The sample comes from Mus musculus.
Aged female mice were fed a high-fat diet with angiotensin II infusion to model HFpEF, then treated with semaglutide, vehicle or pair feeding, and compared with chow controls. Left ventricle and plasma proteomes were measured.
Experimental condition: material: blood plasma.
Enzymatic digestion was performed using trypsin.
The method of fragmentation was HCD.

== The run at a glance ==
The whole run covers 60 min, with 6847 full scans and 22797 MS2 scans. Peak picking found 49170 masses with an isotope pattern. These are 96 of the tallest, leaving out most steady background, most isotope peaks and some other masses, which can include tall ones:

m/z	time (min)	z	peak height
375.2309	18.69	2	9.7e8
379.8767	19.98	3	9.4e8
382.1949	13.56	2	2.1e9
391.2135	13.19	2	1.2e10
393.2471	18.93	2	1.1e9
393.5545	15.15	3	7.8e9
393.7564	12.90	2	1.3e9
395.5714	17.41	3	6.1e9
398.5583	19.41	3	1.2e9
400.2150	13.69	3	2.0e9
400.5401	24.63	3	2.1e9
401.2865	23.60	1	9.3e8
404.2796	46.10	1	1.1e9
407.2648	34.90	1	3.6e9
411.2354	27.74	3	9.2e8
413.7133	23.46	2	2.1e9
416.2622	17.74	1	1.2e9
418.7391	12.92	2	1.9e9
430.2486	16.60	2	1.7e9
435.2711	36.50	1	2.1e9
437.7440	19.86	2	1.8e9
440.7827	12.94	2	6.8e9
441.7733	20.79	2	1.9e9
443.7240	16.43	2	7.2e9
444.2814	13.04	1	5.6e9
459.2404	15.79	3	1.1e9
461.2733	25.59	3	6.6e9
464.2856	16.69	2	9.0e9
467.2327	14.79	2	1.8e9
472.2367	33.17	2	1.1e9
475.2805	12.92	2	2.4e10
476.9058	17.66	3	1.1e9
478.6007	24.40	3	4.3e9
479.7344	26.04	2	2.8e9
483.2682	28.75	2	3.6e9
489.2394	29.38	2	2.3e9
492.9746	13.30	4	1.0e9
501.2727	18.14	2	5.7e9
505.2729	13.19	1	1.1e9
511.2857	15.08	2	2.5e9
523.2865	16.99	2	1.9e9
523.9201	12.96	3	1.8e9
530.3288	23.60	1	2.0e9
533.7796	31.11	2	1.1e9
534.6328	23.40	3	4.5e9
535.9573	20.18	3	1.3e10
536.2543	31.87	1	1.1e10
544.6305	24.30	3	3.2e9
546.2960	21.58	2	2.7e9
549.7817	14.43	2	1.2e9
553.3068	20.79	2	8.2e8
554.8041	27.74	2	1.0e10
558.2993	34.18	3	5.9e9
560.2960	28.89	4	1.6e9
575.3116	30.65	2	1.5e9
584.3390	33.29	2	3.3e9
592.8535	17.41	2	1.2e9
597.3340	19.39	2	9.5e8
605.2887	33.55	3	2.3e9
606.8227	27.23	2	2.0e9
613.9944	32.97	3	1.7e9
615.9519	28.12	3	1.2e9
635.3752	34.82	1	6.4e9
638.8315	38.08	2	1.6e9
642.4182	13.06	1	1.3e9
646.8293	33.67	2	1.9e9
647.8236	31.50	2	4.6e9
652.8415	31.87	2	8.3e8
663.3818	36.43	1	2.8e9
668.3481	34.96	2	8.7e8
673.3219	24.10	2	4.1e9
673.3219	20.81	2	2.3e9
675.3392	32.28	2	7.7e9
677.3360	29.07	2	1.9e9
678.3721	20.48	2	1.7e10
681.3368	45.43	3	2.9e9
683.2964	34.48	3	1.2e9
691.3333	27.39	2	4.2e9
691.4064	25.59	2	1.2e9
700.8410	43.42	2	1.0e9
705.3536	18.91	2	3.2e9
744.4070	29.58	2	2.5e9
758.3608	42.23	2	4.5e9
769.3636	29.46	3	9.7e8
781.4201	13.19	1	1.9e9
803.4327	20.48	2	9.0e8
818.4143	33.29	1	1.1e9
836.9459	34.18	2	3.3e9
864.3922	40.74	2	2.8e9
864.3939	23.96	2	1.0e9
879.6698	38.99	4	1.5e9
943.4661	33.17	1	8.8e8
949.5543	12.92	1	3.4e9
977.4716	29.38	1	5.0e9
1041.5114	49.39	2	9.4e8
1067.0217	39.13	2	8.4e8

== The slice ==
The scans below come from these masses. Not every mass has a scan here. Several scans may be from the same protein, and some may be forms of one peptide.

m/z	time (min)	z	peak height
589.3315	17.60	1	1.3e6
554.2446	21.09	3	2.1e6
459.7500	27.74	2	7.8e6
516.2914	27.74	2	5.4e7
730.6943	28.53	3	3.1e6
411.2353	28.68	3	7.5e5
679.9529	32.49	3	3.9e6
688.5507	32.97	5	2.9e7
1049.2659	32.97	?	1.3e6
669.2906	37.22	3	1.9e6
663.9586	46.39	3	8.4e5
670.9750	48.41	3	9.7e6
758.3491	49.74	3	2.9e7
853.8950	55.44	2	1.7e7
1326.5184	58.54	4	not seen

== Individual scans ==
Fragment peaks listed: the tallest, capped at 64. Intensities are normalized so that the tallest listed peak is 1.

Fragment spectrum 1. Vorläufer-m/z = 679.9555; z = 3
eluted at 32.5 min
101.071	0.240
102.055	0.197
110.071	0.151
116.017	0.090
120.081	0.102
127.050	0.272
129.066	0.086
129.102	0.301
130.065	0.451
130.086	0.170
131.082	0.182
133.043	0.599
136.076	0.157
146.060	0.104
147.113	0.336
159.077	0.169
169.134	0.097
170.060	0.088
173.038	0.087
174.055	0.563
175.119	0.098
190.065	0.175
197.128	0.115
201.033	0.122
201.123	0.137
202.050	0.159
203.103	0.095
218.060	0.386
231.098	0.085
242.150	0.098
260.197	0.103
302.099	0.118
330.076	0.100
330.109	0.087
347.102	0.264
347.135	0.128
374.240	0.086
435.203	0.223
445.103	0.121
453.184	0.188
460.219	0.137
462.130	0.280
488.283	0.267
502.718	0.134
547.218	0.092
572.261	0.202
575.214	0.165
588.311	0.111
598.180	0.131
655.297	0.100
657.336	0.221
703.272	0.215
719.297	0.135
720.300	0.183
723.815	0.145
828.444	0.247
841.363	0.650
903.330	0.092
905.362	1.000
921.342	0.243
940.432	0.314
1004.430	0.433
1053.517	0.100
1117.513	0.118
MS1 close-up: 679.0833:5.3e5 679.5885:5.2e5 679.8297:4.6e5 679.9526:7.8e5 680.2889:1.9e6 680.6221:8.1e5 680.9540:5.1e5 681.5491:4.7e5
Assigned peaks: 101.07 Imm-Q | 102.06 Imm-E | 110.07 Imm-H | 129.10 y1-H2O+ | 130.09 y1-NH3+ | 133.04 a1+ | 147.11 y1+ | 190.07 a2+ | 218.06 b2+ | 242.15 int. LQ | 302.10 int. GED | 347.10 b3+ | 347.14 int. QW[Dioxidation] | 435.20 y3+ | 453.18 y7++ | 460.22 int. LQW[Dioxidation] | 462.13 b4+ | 502.72 y8++ | 547.22 a5+ | 572.26 y4+ | 575.21 b5+ | 655.30 y5-CH4SO+ | 703.27 b6+ | 719.30 y5+ | 723.82 y11-NH3++ | 841.36 y7-CH4SO+ | 903.33 b7-H2O+ | 905.36 y7+ | 921.34 b7+ | 940.43 y8-CH4SO+ | 1004.43 y8+ | 1053.52 y9-CH4SO+ | 1117.51 y9+
Likeliest peptide: C[Carbamidomethyl]GEDLQW[Dioxidation]LVGEM[Oxidation]HC[Carbamidomethyl]QK
Posterior probability: 90%

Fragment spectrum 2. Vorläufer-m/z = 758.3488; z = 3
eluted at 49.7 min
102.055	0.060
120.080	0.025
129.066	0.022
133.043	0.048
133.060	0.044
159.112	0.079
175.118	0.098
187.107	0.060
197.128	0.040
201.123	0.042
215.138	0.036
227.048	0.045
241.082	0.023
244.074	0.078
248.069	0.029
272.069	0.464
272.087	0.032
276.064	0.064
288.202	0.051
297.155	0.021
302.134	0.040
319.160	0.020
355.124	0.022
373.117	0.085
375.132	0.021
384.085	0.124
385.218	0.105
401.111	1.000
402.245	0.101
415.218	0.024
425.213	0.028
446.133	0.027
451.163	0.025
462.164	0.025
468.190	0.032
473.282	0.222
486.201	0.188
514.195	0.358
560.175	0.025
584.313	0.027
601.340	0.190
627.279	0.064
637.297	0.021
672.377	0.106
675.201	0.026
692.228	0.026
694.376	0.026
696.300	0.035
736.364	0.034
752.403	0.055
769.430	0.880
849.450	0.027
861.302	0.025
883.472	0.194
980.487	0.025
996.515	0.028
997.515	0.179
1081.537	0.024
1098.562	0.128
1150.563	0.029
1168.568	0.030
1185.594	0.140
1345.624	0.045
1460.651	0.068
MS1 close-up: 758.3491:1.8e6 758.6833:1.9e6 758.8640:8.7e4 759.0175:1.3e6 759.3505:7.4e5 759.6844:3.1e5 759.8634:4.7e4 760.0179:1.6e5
Assigned peaks: 102.06 Imm-E | 133.04 a1+ | 159.11 int. SV-CO | 175.12 y1+ | 187.11 int. SV | 201.12 int. LS | 241.08 int. Q[Ammonia-loss]E | 244.07 a2+ | 248.07 int. C[Carbamidomethyl]S | 272.07 b2+ | 276.06 int. DC[Carbamidomethyl] | 288.20 y2+ | 297.16 int. PAQ | 302.13 int. SVD | 373.12 a3+ | 375.13 int. VDC[Carbamidomethyl] | 384.09 b3-NH3+ | 385.22 y7++ | 401.11 b3+ | 402.25 y3+ | 415.22 int. LSVD | 462.16 int. SVDC[Carbamidomethyl] | 473.28 y4+ | 486.20 a4+ | 514.20 b4+ | 584.31 y5-NH3+ | 601.34 y5+ | 627.28 b5+ | 672.38 y6+ | 696.30 b6-H2O+ | 752.40 y7-NH3+ | 769.43 y7+ | 883.47 y8+ | 980.49 y9-NH3+ | 997.52 y9+ | 1081.54 y10-NH3+ | 1098.56 y10+ | 1168.57 y11-NH3+ | 1185.59 y11+ | 1345.62 y12+ | 1460.65 y13+
Likeliest peptide: C[Carbamidomethyl]Q[Ammonia-loss]EILSVDC[Carbamidomethyl]STNNPAQANLR
Posterior probability: 75%
Other contenders: something else [25%]

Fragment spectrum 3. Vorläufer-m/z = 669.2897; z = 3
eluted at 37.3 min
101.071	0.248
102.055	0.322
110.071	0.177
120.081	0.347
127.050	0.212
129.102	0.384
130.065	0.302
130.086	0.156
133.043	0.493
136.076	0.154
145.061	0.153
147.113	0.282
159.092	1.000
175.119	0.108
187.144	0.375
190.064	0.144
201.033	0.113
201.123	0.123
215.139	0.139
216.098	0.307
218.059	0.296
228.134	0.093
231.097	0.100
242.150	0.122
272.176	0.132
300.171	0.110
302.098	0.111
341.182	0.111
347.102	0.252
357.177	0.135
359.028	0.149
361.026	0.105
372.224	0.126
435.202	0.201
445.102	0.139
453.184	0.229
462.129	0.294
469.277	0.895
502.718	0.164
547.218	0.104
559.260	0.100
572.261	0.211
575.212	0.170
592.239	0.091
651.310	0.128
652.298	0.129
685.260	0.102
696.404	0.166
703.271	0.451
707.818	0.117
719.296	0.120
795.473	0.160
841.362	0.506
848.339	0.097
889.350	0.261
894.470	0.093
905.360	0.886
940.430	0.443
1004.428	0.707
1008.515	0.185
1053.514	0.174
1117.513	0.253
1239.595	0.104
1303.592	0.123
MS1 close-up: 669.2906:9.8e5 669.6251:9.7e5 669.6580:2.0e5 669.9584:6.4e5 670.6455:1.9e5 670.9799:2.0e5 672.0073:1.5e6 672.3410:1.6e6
Against scan 1, this peptide measures about 32.00 Da lighter. Shared peaks include that scan's y3+, y4+, y5+, y7+, y7++, y8+, y8++ and y9+. Moved by the same mass: that scan's b7+ to 889.35.
Assigned peaks: 101.07 Imm-Q | 102.06 Imm-E | 110.07 Imm-H | 129.10 y1-H2O+ | 130.09 y1-NH3+ | 133.04 a1+ | 147.11 y1+ | 159.09 Imm-W | 190.06 a2+ | 218.06 b2+ | 242.15 int. LQ | 272.18 int. WL-CO | 300.17 int. WL | 302.10 int. GED | 347.10 b3+ | 357.18 int. DLQ | 435.20 y3+ | 453.18 y7++ | 462.13 b4+ | 502.72 y8++ | 547.22 a5+ | 559.26 y9++ | 572.26 y4+ | 575.21 b5+ | 652.30 y10++ | 685.26 b6-H2O+ | 703.27 b6+ | 707.82 y11-NH3++ | 719.30 y5+ | 841.36 y7-CH4SO+ | 848.34 y6+ | 889.35 b7+ | 905.36 y7+ | 940.43 y8-CH4SO+ | 1004.43 y8+ | 1053.51 y9-CH4SO+ | 1117.51 y9+ | 1239.60 y10-CH4SO+ | 1303.59 y10+
Likeliest peptide: C[Carbamidomethyl]GEDLQWLVGEM[Oxidation]HC[Carbamidomethyl]QK
Posterior probability: 99%
Further peaks fit a co-eluting peptide: TLDM[Oxidation]ENFNTEVNIPPGAK, charge 3, m/z 669.32; its peaks: 215.14 b2+ | 372.22 y4+ | 469.28 y5+ | 696.40 y7+ | 795.47 y8+

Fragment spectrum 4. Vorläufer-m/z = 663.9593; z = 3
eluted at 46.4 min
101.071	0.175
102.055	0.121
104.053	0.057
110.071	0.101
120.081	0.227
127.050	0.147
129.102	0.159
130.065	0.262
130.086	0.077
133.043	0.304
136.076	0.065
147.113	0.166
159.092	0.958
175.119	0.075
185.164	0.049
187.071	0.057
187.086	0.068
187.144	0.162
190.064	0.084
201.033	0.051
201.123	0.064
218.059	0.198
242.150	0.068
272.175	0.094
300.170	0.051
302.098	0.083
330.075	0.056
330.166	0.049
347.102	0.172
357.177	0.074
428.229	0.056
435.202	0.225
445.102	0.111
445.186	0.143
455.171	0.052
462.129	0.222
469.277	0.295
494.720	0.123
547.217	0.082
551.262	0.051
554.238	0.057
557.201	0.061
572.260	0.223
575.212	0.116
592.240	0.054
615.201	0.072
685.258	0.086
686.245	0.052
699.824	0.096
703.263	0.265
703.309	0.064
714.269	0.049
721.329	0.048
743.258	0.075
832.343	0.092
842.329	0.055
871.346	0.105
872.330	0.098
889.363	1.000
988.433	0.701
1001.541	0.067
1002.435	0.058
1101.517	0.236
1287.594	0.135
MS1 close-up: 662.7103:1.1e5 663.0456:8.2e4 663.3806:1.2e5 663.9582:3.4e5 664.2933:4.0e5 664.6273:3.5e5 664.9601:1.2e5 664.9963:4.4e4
Against scan 3, the neutral mass is about 15.99 Da lighter. Shared peaks include that scan's b2+, b3+, b4+, b5+, y1+, y3+ and y4+. Shifted by that mass, divided by the ion's charge: that scan's y6+ to 832.34, y7++ to 445.19, y8+ to 988.43, y8++ to 494.72, y9++ to 551.26.
Assigned peaks: 101.07 Imm-Q | 102.06 Imm-E | 104.05 Imm-M | 110.07 Imm-H | 129.10 y1-H2O+ | 130.09 y1-NH3+ | 133.04 a1+ | 147.11 y1+ | 159.09 Imm-W | 187.07 int. GE | 190.06 a2+ | 218.06 b2+ | 242.15 int. LQ | 272.18 int. WL-CO | 300.17 int. WL | 302.10 int. GED | 347.10 b3+ | 357.18 int. DLQ | 428.23 int. LQW | 435.20 y3+ | 445.19 y7++ | 455.17 int. GEMH | 462.13 b4+ | 494.72 y8++ | 547.22 a5+ | 551.26 y9++ | 557.20 b5-H2O+ | 572.26 y4+ | 575.21 b5+ | 685.26 b6-H2O+ | 686.25 b6-NH3+ | 699.82 y11-NH3++ | 832.34 y6+ | 871.35 b7-H2O+ | 872.33 b7-NH3+ | 988.43 y8+ | 1002.44 b8+ | 1287.59 y10+
Likeliest peptide: C[Carbamidomethyl]GEDLQWLVGEMHC[Carbamidomethyl]QK
Posterior probability: 99%

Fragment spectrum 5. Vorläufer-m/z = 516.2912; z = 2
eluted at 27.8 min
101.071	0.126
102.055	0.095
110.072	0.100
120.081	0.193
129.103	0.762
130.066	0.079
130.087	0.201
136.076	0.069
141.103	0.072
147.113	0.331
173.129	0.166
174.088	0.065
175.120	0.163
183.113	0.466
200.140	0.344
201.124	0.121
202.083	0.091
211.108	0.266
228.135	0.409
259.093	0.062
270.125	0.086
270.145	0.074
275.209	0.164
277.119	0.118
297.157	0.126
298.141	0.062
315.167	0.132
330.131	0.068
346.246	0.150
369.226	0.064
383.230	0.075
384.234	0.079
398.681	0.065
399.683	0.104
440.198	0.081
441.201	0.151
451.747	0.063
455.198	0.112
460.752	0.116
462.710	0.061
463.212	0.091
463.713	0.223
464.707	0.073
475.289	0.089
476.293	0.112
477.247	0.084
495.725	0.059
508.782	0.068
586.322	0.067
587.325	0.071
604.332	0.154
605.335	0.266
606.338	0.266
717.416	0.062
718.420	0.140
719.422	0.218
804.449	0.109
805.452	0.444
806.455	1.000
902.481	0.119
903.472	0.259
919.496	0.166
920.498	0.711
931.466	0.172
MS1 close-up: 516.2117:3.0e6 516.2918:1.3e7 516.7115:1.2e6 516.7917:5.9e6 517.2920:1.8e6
Assigned peaks: 102.06 Imm-E | 129.10 y1-H2O+ | 130.09 y1-NH3+ | 147.11 y1+ | 200.14 a2+ | 211.11 b2-NH3+ | 228.14 b2+ | 275.21 y2+ | 297.16 b3-H2O+ | 298.14 b3-NH3+ | 315.17 b3+ | 330.13 int. EEA | 346.25 y3+ | 475.29 y4+ | 586.32 y5-H2O+ | 604.33 y5+ | 717.42 y6+ | 804.45 y7+
Likeliest peptide: LNSLEEAKK
Posterior probability: 99%

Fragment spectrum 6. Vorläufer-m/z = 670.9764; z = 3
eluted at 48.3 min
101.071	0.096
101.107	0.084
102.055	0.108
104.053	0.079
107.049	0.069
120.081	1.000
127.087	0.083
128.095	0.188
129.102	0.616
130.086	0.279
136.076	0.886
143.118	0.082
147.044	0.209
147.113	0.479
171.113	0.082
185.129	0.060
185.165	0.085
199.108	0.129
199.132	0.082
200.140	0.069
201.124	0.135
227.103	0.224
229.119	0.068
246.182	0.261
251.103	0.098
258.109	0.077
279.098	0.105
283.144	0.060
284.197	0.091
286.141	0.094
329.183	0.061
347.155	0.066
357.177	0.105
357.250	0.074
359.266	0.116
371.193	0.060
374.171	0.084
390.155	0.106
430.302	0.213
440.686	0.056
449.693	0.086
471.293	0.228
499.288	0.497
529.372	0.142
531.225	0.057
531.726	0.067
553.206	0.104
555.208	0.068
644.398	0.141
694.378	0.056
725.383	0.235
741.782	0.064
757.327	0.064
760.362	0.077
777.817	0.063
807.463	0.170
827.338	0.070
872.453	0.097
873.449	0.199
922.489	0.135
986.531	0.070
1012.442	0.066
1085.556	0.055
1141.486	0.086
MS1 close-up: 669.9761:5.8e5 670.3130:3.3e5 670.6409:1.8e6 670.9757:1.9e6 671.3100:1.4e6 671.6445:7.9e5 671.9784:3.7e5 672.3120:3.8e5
Assigned peaks: no assignments
Likeliest peptide: unassigned

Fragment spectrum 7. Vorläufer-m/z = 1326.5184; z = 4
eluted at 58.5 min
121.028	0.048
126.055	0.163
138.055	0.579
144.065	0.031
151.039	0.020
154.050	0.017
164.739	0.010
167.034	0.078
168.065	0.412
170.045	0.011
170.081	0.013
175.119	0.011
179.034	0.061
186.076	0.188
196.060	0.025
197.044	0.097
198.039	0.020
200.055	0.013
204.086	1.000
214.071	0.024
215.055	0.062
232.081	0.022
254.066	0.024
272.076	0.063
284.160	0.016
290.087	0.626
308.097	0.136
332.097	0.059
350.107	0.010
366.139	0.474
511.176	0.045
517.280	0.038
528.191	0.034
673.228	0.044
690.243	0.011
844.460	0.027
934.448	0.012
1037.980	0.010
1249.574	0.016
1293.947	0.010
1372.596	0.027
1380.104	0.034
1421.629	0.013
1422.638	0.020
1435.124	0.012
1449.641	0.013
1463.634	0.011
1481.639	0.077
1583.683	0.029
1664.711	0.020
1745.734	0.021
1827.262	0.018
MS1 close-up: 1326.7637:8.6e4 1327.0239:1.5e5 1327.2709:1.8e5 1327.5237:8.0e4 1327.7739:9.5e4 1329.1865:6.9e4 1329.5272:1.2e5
Assigned peaks: no assignments
Likeliest peptide: none found

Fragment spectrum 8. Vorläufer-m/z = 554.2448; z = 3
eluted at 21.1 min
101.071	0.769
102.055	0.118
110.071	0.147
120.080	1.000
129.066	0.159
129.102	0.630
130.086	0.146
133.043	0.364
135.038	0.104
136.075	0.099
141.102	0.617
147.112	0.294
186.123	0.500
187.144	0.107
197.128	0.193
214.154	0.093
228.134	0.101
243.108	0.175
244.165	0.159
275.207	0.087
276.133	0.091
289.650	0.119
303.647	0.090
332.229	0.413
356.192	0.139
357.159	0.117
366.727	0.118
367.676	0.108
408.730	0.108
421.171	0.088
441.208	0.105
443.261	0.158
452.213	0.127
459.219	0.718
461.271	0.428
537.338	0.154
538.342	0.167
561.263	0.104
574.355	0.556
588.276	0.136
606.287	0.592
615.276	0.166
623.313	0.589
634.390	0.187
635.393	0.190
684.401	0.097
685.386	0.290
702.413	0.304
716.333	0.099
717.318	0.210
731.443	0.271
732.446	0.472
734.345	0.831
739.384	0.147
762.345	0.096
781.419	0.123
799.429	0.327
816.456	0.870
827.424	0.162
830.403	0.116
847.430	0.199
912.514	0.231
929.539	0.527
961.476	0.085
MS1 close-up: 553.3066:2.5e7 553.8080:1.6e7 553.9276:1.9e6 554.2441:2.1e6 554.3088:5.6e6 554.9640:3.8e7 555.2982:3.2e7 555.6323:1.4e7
Assigned peaks: 101.07 Imm-Q | 102.06 Imm-E | 110.07 Imm-H | 120.08 Imm-F | 129.10 y1-H2O+ | 130.09 y1-NH3+ | 136.08 Imm-Y | 147.11 y1+ | 452.21 y3+ | 615.28 y4+ | 762.35 y5+
Likeliest peptide: HTSTEQNTFYSW[Dioxidation]K
Posterior probability: 40%
Other contenders: something else [60%]

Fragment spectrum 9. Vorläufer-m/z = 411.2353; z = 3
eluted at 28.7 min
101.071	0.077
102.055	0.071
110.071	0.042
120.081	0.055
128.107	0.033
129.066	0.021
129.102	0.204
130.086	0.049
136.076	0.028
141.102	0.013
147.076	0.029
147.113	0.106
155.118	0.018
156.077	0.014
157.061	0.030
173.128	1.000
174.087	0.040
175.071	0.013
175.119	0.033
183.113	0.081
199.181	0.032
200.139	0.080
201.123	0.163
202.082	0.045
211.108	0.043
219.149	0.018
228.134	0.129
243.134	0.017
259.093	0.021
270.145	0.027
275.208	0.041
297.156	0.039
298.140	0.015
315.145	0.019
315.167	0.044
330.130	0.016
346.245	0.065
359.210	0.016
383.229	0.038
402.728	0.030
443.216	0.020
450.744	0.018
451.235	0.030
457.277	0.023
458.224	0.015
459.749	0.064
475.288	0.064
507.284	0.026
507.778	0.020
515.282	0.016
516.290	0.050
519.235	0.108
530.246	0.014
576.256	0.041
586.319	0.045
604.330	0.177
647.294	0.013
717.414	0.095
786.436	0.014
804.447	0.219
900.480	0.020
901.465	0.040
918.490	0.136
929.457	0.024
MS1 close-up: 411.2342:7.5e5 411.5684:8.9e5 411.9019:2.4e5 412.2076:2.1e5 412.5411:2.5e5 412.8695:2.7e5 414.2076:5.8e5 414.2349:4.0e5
Relative to scan 5, this peptide measures about 200.12 Da heavier. The peaks in common include scan 5's y1+, y2+, y3+, y4+, y5+, y6+ and y7+. Shifted by that mass: scan 5's b3+ to 515.28 (b5+ here).
Assigned peaks: 102.06 Imm-E | 129.10 y1-H2O+ | 130.09 y1-NH3+ | 147.11 y1+ | 173.13 a2+ | 174.09 int. NS-CO | 183.11 b2-H2O+ | 200.14 int. AK | 201.12 b2+ | 202.08 int. NS | 228.13 int. LN | 243.13 int. LE | 259.09 int. EE | 275.21 y2+ | 297.16 int. LNS-H2O | 315.17 int. LNS | 330.13 int. EEA | 346.25 y3+ | 359.21 y6++ | 402.73 y7++ | 443.22 int. LEEA | 450.74 y8-H2O++ | 451.24 y8-NH3++ | 457.28 y4-H2O+ | 458.22 int. EEAK | 459.75 y8++ | 475.29 y4+ | 507.28 y9-H2O++ | 507.78 y9-NH3++ | 515.28 b5+ | 516.29 y9++ | 586.32 y5-H2O+ | 604.33 y5+ | 717.41 y6+ | 786.44 y7-H2O+ | 804.45 y7+ | 900.48 y8-H2O+ | 901.47 y8-NH3+ | 918.49 y8+
Likeliest peptide: SLLNSLEEAKK
Posterior probability: 99%

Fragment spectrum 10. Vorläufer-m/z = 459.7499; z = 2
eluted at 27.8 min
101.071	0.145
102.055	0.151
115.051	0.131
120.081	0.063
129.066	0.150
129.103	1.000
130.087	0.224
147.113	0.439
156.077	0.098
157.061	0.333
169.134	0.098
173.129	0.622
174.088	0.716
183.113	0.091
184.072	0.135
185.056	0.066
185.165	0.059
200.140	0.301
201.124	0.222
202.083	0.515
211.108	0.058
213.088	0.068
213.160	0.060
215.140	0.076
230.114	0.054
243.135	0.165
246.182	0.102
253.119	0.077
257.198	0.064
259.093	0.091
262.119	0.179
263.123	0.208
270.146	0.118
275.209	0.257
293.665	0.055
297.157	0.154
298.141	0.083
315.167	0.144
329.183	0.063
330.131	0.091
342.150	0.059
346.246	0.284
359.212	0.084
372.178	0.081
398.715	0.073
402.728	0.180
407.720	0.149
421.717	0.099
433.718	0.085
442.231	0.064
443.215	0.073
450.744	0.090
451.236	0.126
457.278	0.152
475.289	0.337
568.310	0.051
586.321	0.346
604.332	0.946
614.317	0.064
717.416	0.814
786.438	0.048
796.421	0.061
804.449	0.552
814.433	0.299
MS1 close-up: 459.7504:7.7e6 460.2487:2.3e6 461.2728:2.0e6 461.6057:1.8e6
Against scan 5, the neutral mass is about 113.08 Da lighter. The two peak together, so the shorter may have broken off the longer in the ion source. Shared peaks include that scan's y1+, y2+, y3+, y4+, y5+, y6+ and y7+. Moved by the same mass: that scan's b3+ to 202.08 (b2+ here).
Assigned peaks: 102.06 Imm-E | 129.10 y1-H2O+ | 130.09 y1-NH3+ | 147.11 y1+ | 173.13 int. SL-CO | 174.09 a2+ | 183.11 int. SL-H2O | 184.07 b2-H2O+ | 185.06 b2-NH3+ | 200.14 int. AK | 201.12 int. SL | 202.08 b2+ | 215.14 int. LE-CO | 243.14 int. LE | 257.20 y2-H2O+ | 259.09 int. EE | 275.21 y2+ | 293.67 y5-H2O++ | 297.16 b3-H2O+ | 298.14 b3-NH3+ | 315.17 b3+ | 329.18 int. EAK | 330.13 int. EEA | 346.25 y3+ | 359.21 y6++ | 372.18 int. LEE | 402.73 y7++ | 443.22 int. LEEA | 450.74 p-H2O++ | 451.24 p-NH3++ | 457.28 y4-H2O+ | 475.29 y4+ | 586.32 y5-H2O+ | 604.33 y5+ | 717.42 y6+ | 786.44 y7-H2O+ | 804.45 y7+
Likeliest peptide: NSLEEAKK
Posterior probability: 99%

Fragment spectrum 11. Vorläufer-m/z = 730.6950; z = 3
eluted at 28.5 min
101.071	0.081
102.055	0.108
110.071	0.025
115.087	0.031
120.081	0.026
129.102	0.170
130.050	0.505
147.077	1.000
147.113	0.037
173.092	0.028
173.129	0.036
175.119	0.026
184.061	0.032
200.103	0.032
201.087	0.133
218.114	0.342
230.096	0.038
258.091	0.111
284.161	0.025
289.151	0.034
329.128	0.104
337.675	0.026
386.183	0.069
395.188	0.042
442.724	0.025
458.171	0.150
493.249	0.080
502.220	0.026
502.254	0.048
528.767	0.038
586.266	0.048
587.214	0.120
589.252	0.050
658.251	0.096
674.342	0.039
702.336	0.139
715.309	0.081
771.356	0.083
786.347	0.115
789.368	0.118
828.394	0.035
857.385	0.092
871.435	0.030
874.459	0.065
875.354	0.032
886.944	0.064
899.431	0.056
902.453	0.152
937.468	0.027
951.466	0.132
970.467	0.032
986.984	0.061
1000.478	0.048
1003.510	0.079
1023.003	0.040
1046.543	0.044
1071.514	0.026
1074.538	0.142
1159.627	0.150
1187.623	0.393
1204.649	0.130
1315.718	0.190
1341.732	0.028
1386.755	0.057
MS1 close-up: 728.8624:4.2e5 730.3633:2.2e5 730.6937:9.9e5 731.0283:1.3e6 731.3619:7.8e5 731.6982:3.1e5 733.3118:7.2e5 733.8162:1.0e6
Assigned peaks: 101.07 Imm-Q | 102.06 Imm-E | 130.05 y1-NH3+ | 147.08 y1+ | 173.09 int. TA | 200.10 y2-H2O+ | 201.09 y2-NH3+ | 218.11 y2+ | 230.10 int. PC[Carbamidomethyl]-CO | 258.09 int. PC[Carbamidomethyl] | 289.15 y3+ | 329.13 int. PC[Carbamidomethyl]A | 386.18 b7-H2O++ | 395.19 b7++ | 442.72 b8-H2O++ | 458.17 int. PC[Carbamidomethyl]AE | 493.25 b9-H2O++ | 502.22 b4+ | 502.25 b9++ | 528.77 b10-H2O++ | 587.21 int. PC[Carbamidomethyl]AEE | 589.25 b5+ | 658.25 int. PC[Carbamidomethyl]AEEA | 674.34 a6+ | 702.34 b6+ | 771.36 b7-H2O+ | 789.37 b7+ | 874.46 a8+ | 875.35 y8+ | 886.94 b16++ | 902.45 b8+ | 937.47 y18++ | 951.47 b17++ | 986.98 b18++ | 1046.54 a10+ | 1074.54 b10+ | 1159.63 a11+ | 1187.62 b11+ | 1315.72 b12+
Likeliest peptide: C[Carbamidomethyl]RGQSISITAIKPC[Carbamidomethyl]AEEAAQ
Posterior probability: 99%

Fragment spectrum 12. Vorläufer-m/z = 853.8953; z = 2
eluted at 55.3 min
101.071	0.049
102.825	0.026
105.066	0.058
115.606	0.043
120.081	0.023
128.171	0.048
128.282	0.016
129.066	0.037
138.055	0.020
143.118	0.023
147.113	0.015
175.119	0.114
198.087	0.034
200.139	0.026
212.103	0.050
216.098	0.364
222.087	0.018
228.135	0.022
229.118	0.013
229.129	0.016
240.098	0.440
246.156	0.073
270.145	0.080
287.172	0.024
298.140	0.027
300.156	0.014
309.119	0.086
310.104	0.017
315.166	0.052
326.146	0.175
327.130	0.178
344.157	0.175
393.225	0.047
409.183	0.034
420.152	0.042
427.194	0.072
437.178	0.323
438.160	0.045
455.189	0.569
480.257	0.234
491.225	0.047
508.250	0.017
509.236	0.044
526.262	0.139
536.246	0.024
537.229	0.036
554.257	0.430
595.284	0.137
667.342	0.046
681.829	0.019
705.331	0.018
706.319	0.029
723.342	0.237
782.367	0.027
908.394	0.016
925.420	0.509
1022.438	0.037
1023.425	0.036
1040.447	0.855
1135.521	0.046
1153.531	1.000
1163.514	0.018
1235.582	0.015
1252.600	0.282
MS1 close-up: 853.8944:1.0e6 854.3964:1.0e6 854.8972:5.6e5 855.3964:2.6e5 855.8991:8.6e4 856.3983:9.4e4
Assigned peaks: 101.07 Imm-Q | 120.08 Imm-F | 175.12 y1+ | 198.09 int. QS-H2O | 200.14 int. QV-CO | 212.10 a2+ | 216.10 int. QS | 222.09 b2-H2O+ | 228.14 int. QV | 229.12 int. LD | 229.13 y2-NH3+ | 240.10 b2+ | 246.16 y2+ | 300.16 int. LDA | 309.12 b3-H2O+ | 310.10 b3-NH3+ | 315.17 int. SQV | 326.15 int. QSQ-H2O | 327.13 b3+ | 344.16 int. QSQ | 393.23 y3+ | 427.19 a4+ | 437.18 b4-H2O+ | 438.16 b4-NH3+ | 455.19 b4+ | 480.26 y4+ | 526.26 a5+ | 536.25 b5-H2O+ | 537.23 b5-NH3+ | 554.26 b5+ | 595.28 y5+ | 667.34 b6+ | 681.83 y12-H2O++ | 705.33 y6-H2O+ | 706.32 y6-NH3+ | 723.34 y6+ | 782.37 b7+ | 908.39 y8-NH3+ | 925.42 y8+ | 1022.44 y9-H2O+ | 1023.43 y9-NH3+ | 1040.45 y9+ | 1135.52 y10-H2O+ | 1153.53 y10+ | 1235.58 y11-NH3+ | 1252.60 y11+
Likeliest peptide: [Gln->pyro-Glu]-QQSQVLDAMQDSFAR
Posterior probability: 99%

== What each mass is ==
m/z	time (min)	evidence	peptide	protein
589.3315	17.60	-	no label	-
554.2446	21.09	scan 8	HTSTEQNTFYSW[Dioxidation]K (only a guess)	C7, if the peptide is right
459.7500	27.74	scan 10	NSLEEAKK	Clu
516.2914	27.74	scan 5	LNSLEEAKK	Clu
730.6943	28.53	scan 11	C[Carbamidomethyl]RGQSISITAIKPC[Carbamidomethyl]AEEAAQ	C7
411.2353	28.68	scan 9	SLLNSLEEAKK	Clu
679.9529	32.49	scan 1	C[Carbamidomethyl]GEDLQW[Dioxidation]LVGEM[Oxidation]HC[Carbamidomethyl]QK	C7
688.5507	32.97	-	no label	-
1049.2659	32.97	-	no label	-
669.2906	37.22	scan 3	C[Carbamidomethyl]GEDLQWLVGEM[Oxidation]HC[Carbamidomethyl]QK	C7
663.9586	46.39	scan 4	C[Carbamidomethyl]GEDLQWLVGEMHC[Carbamidomethyl]QK	C7
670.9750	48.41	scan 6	no label	-
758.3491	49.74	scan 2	C[Carbamidomethyl]Q[Ammonia-loss]EILSVDC[Carbamidomethyl]STNNPAQANLR (uncertain)	Clu, if the peptide is right
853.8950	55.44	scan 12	[Gln->pyro-Glu]-QQSQVLDAMQDSFAR	Clu
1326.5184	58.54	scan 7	no label	-

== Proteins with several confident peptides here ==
- Scans 1, 3, 4 and 11: 2 peptides of Complement component C7 (C7, D3YXF5). These scans cover residues 613-628 and 826-845 of its 845 residues. Scan 8 may belong here too.
- Scans 5, 9, 10 and 12: 4 peptides of Clusterin (Clu, Q06890). These scans cover residues 68-78 and 167-181 of its 448 residues. Scan 2 may belong here too.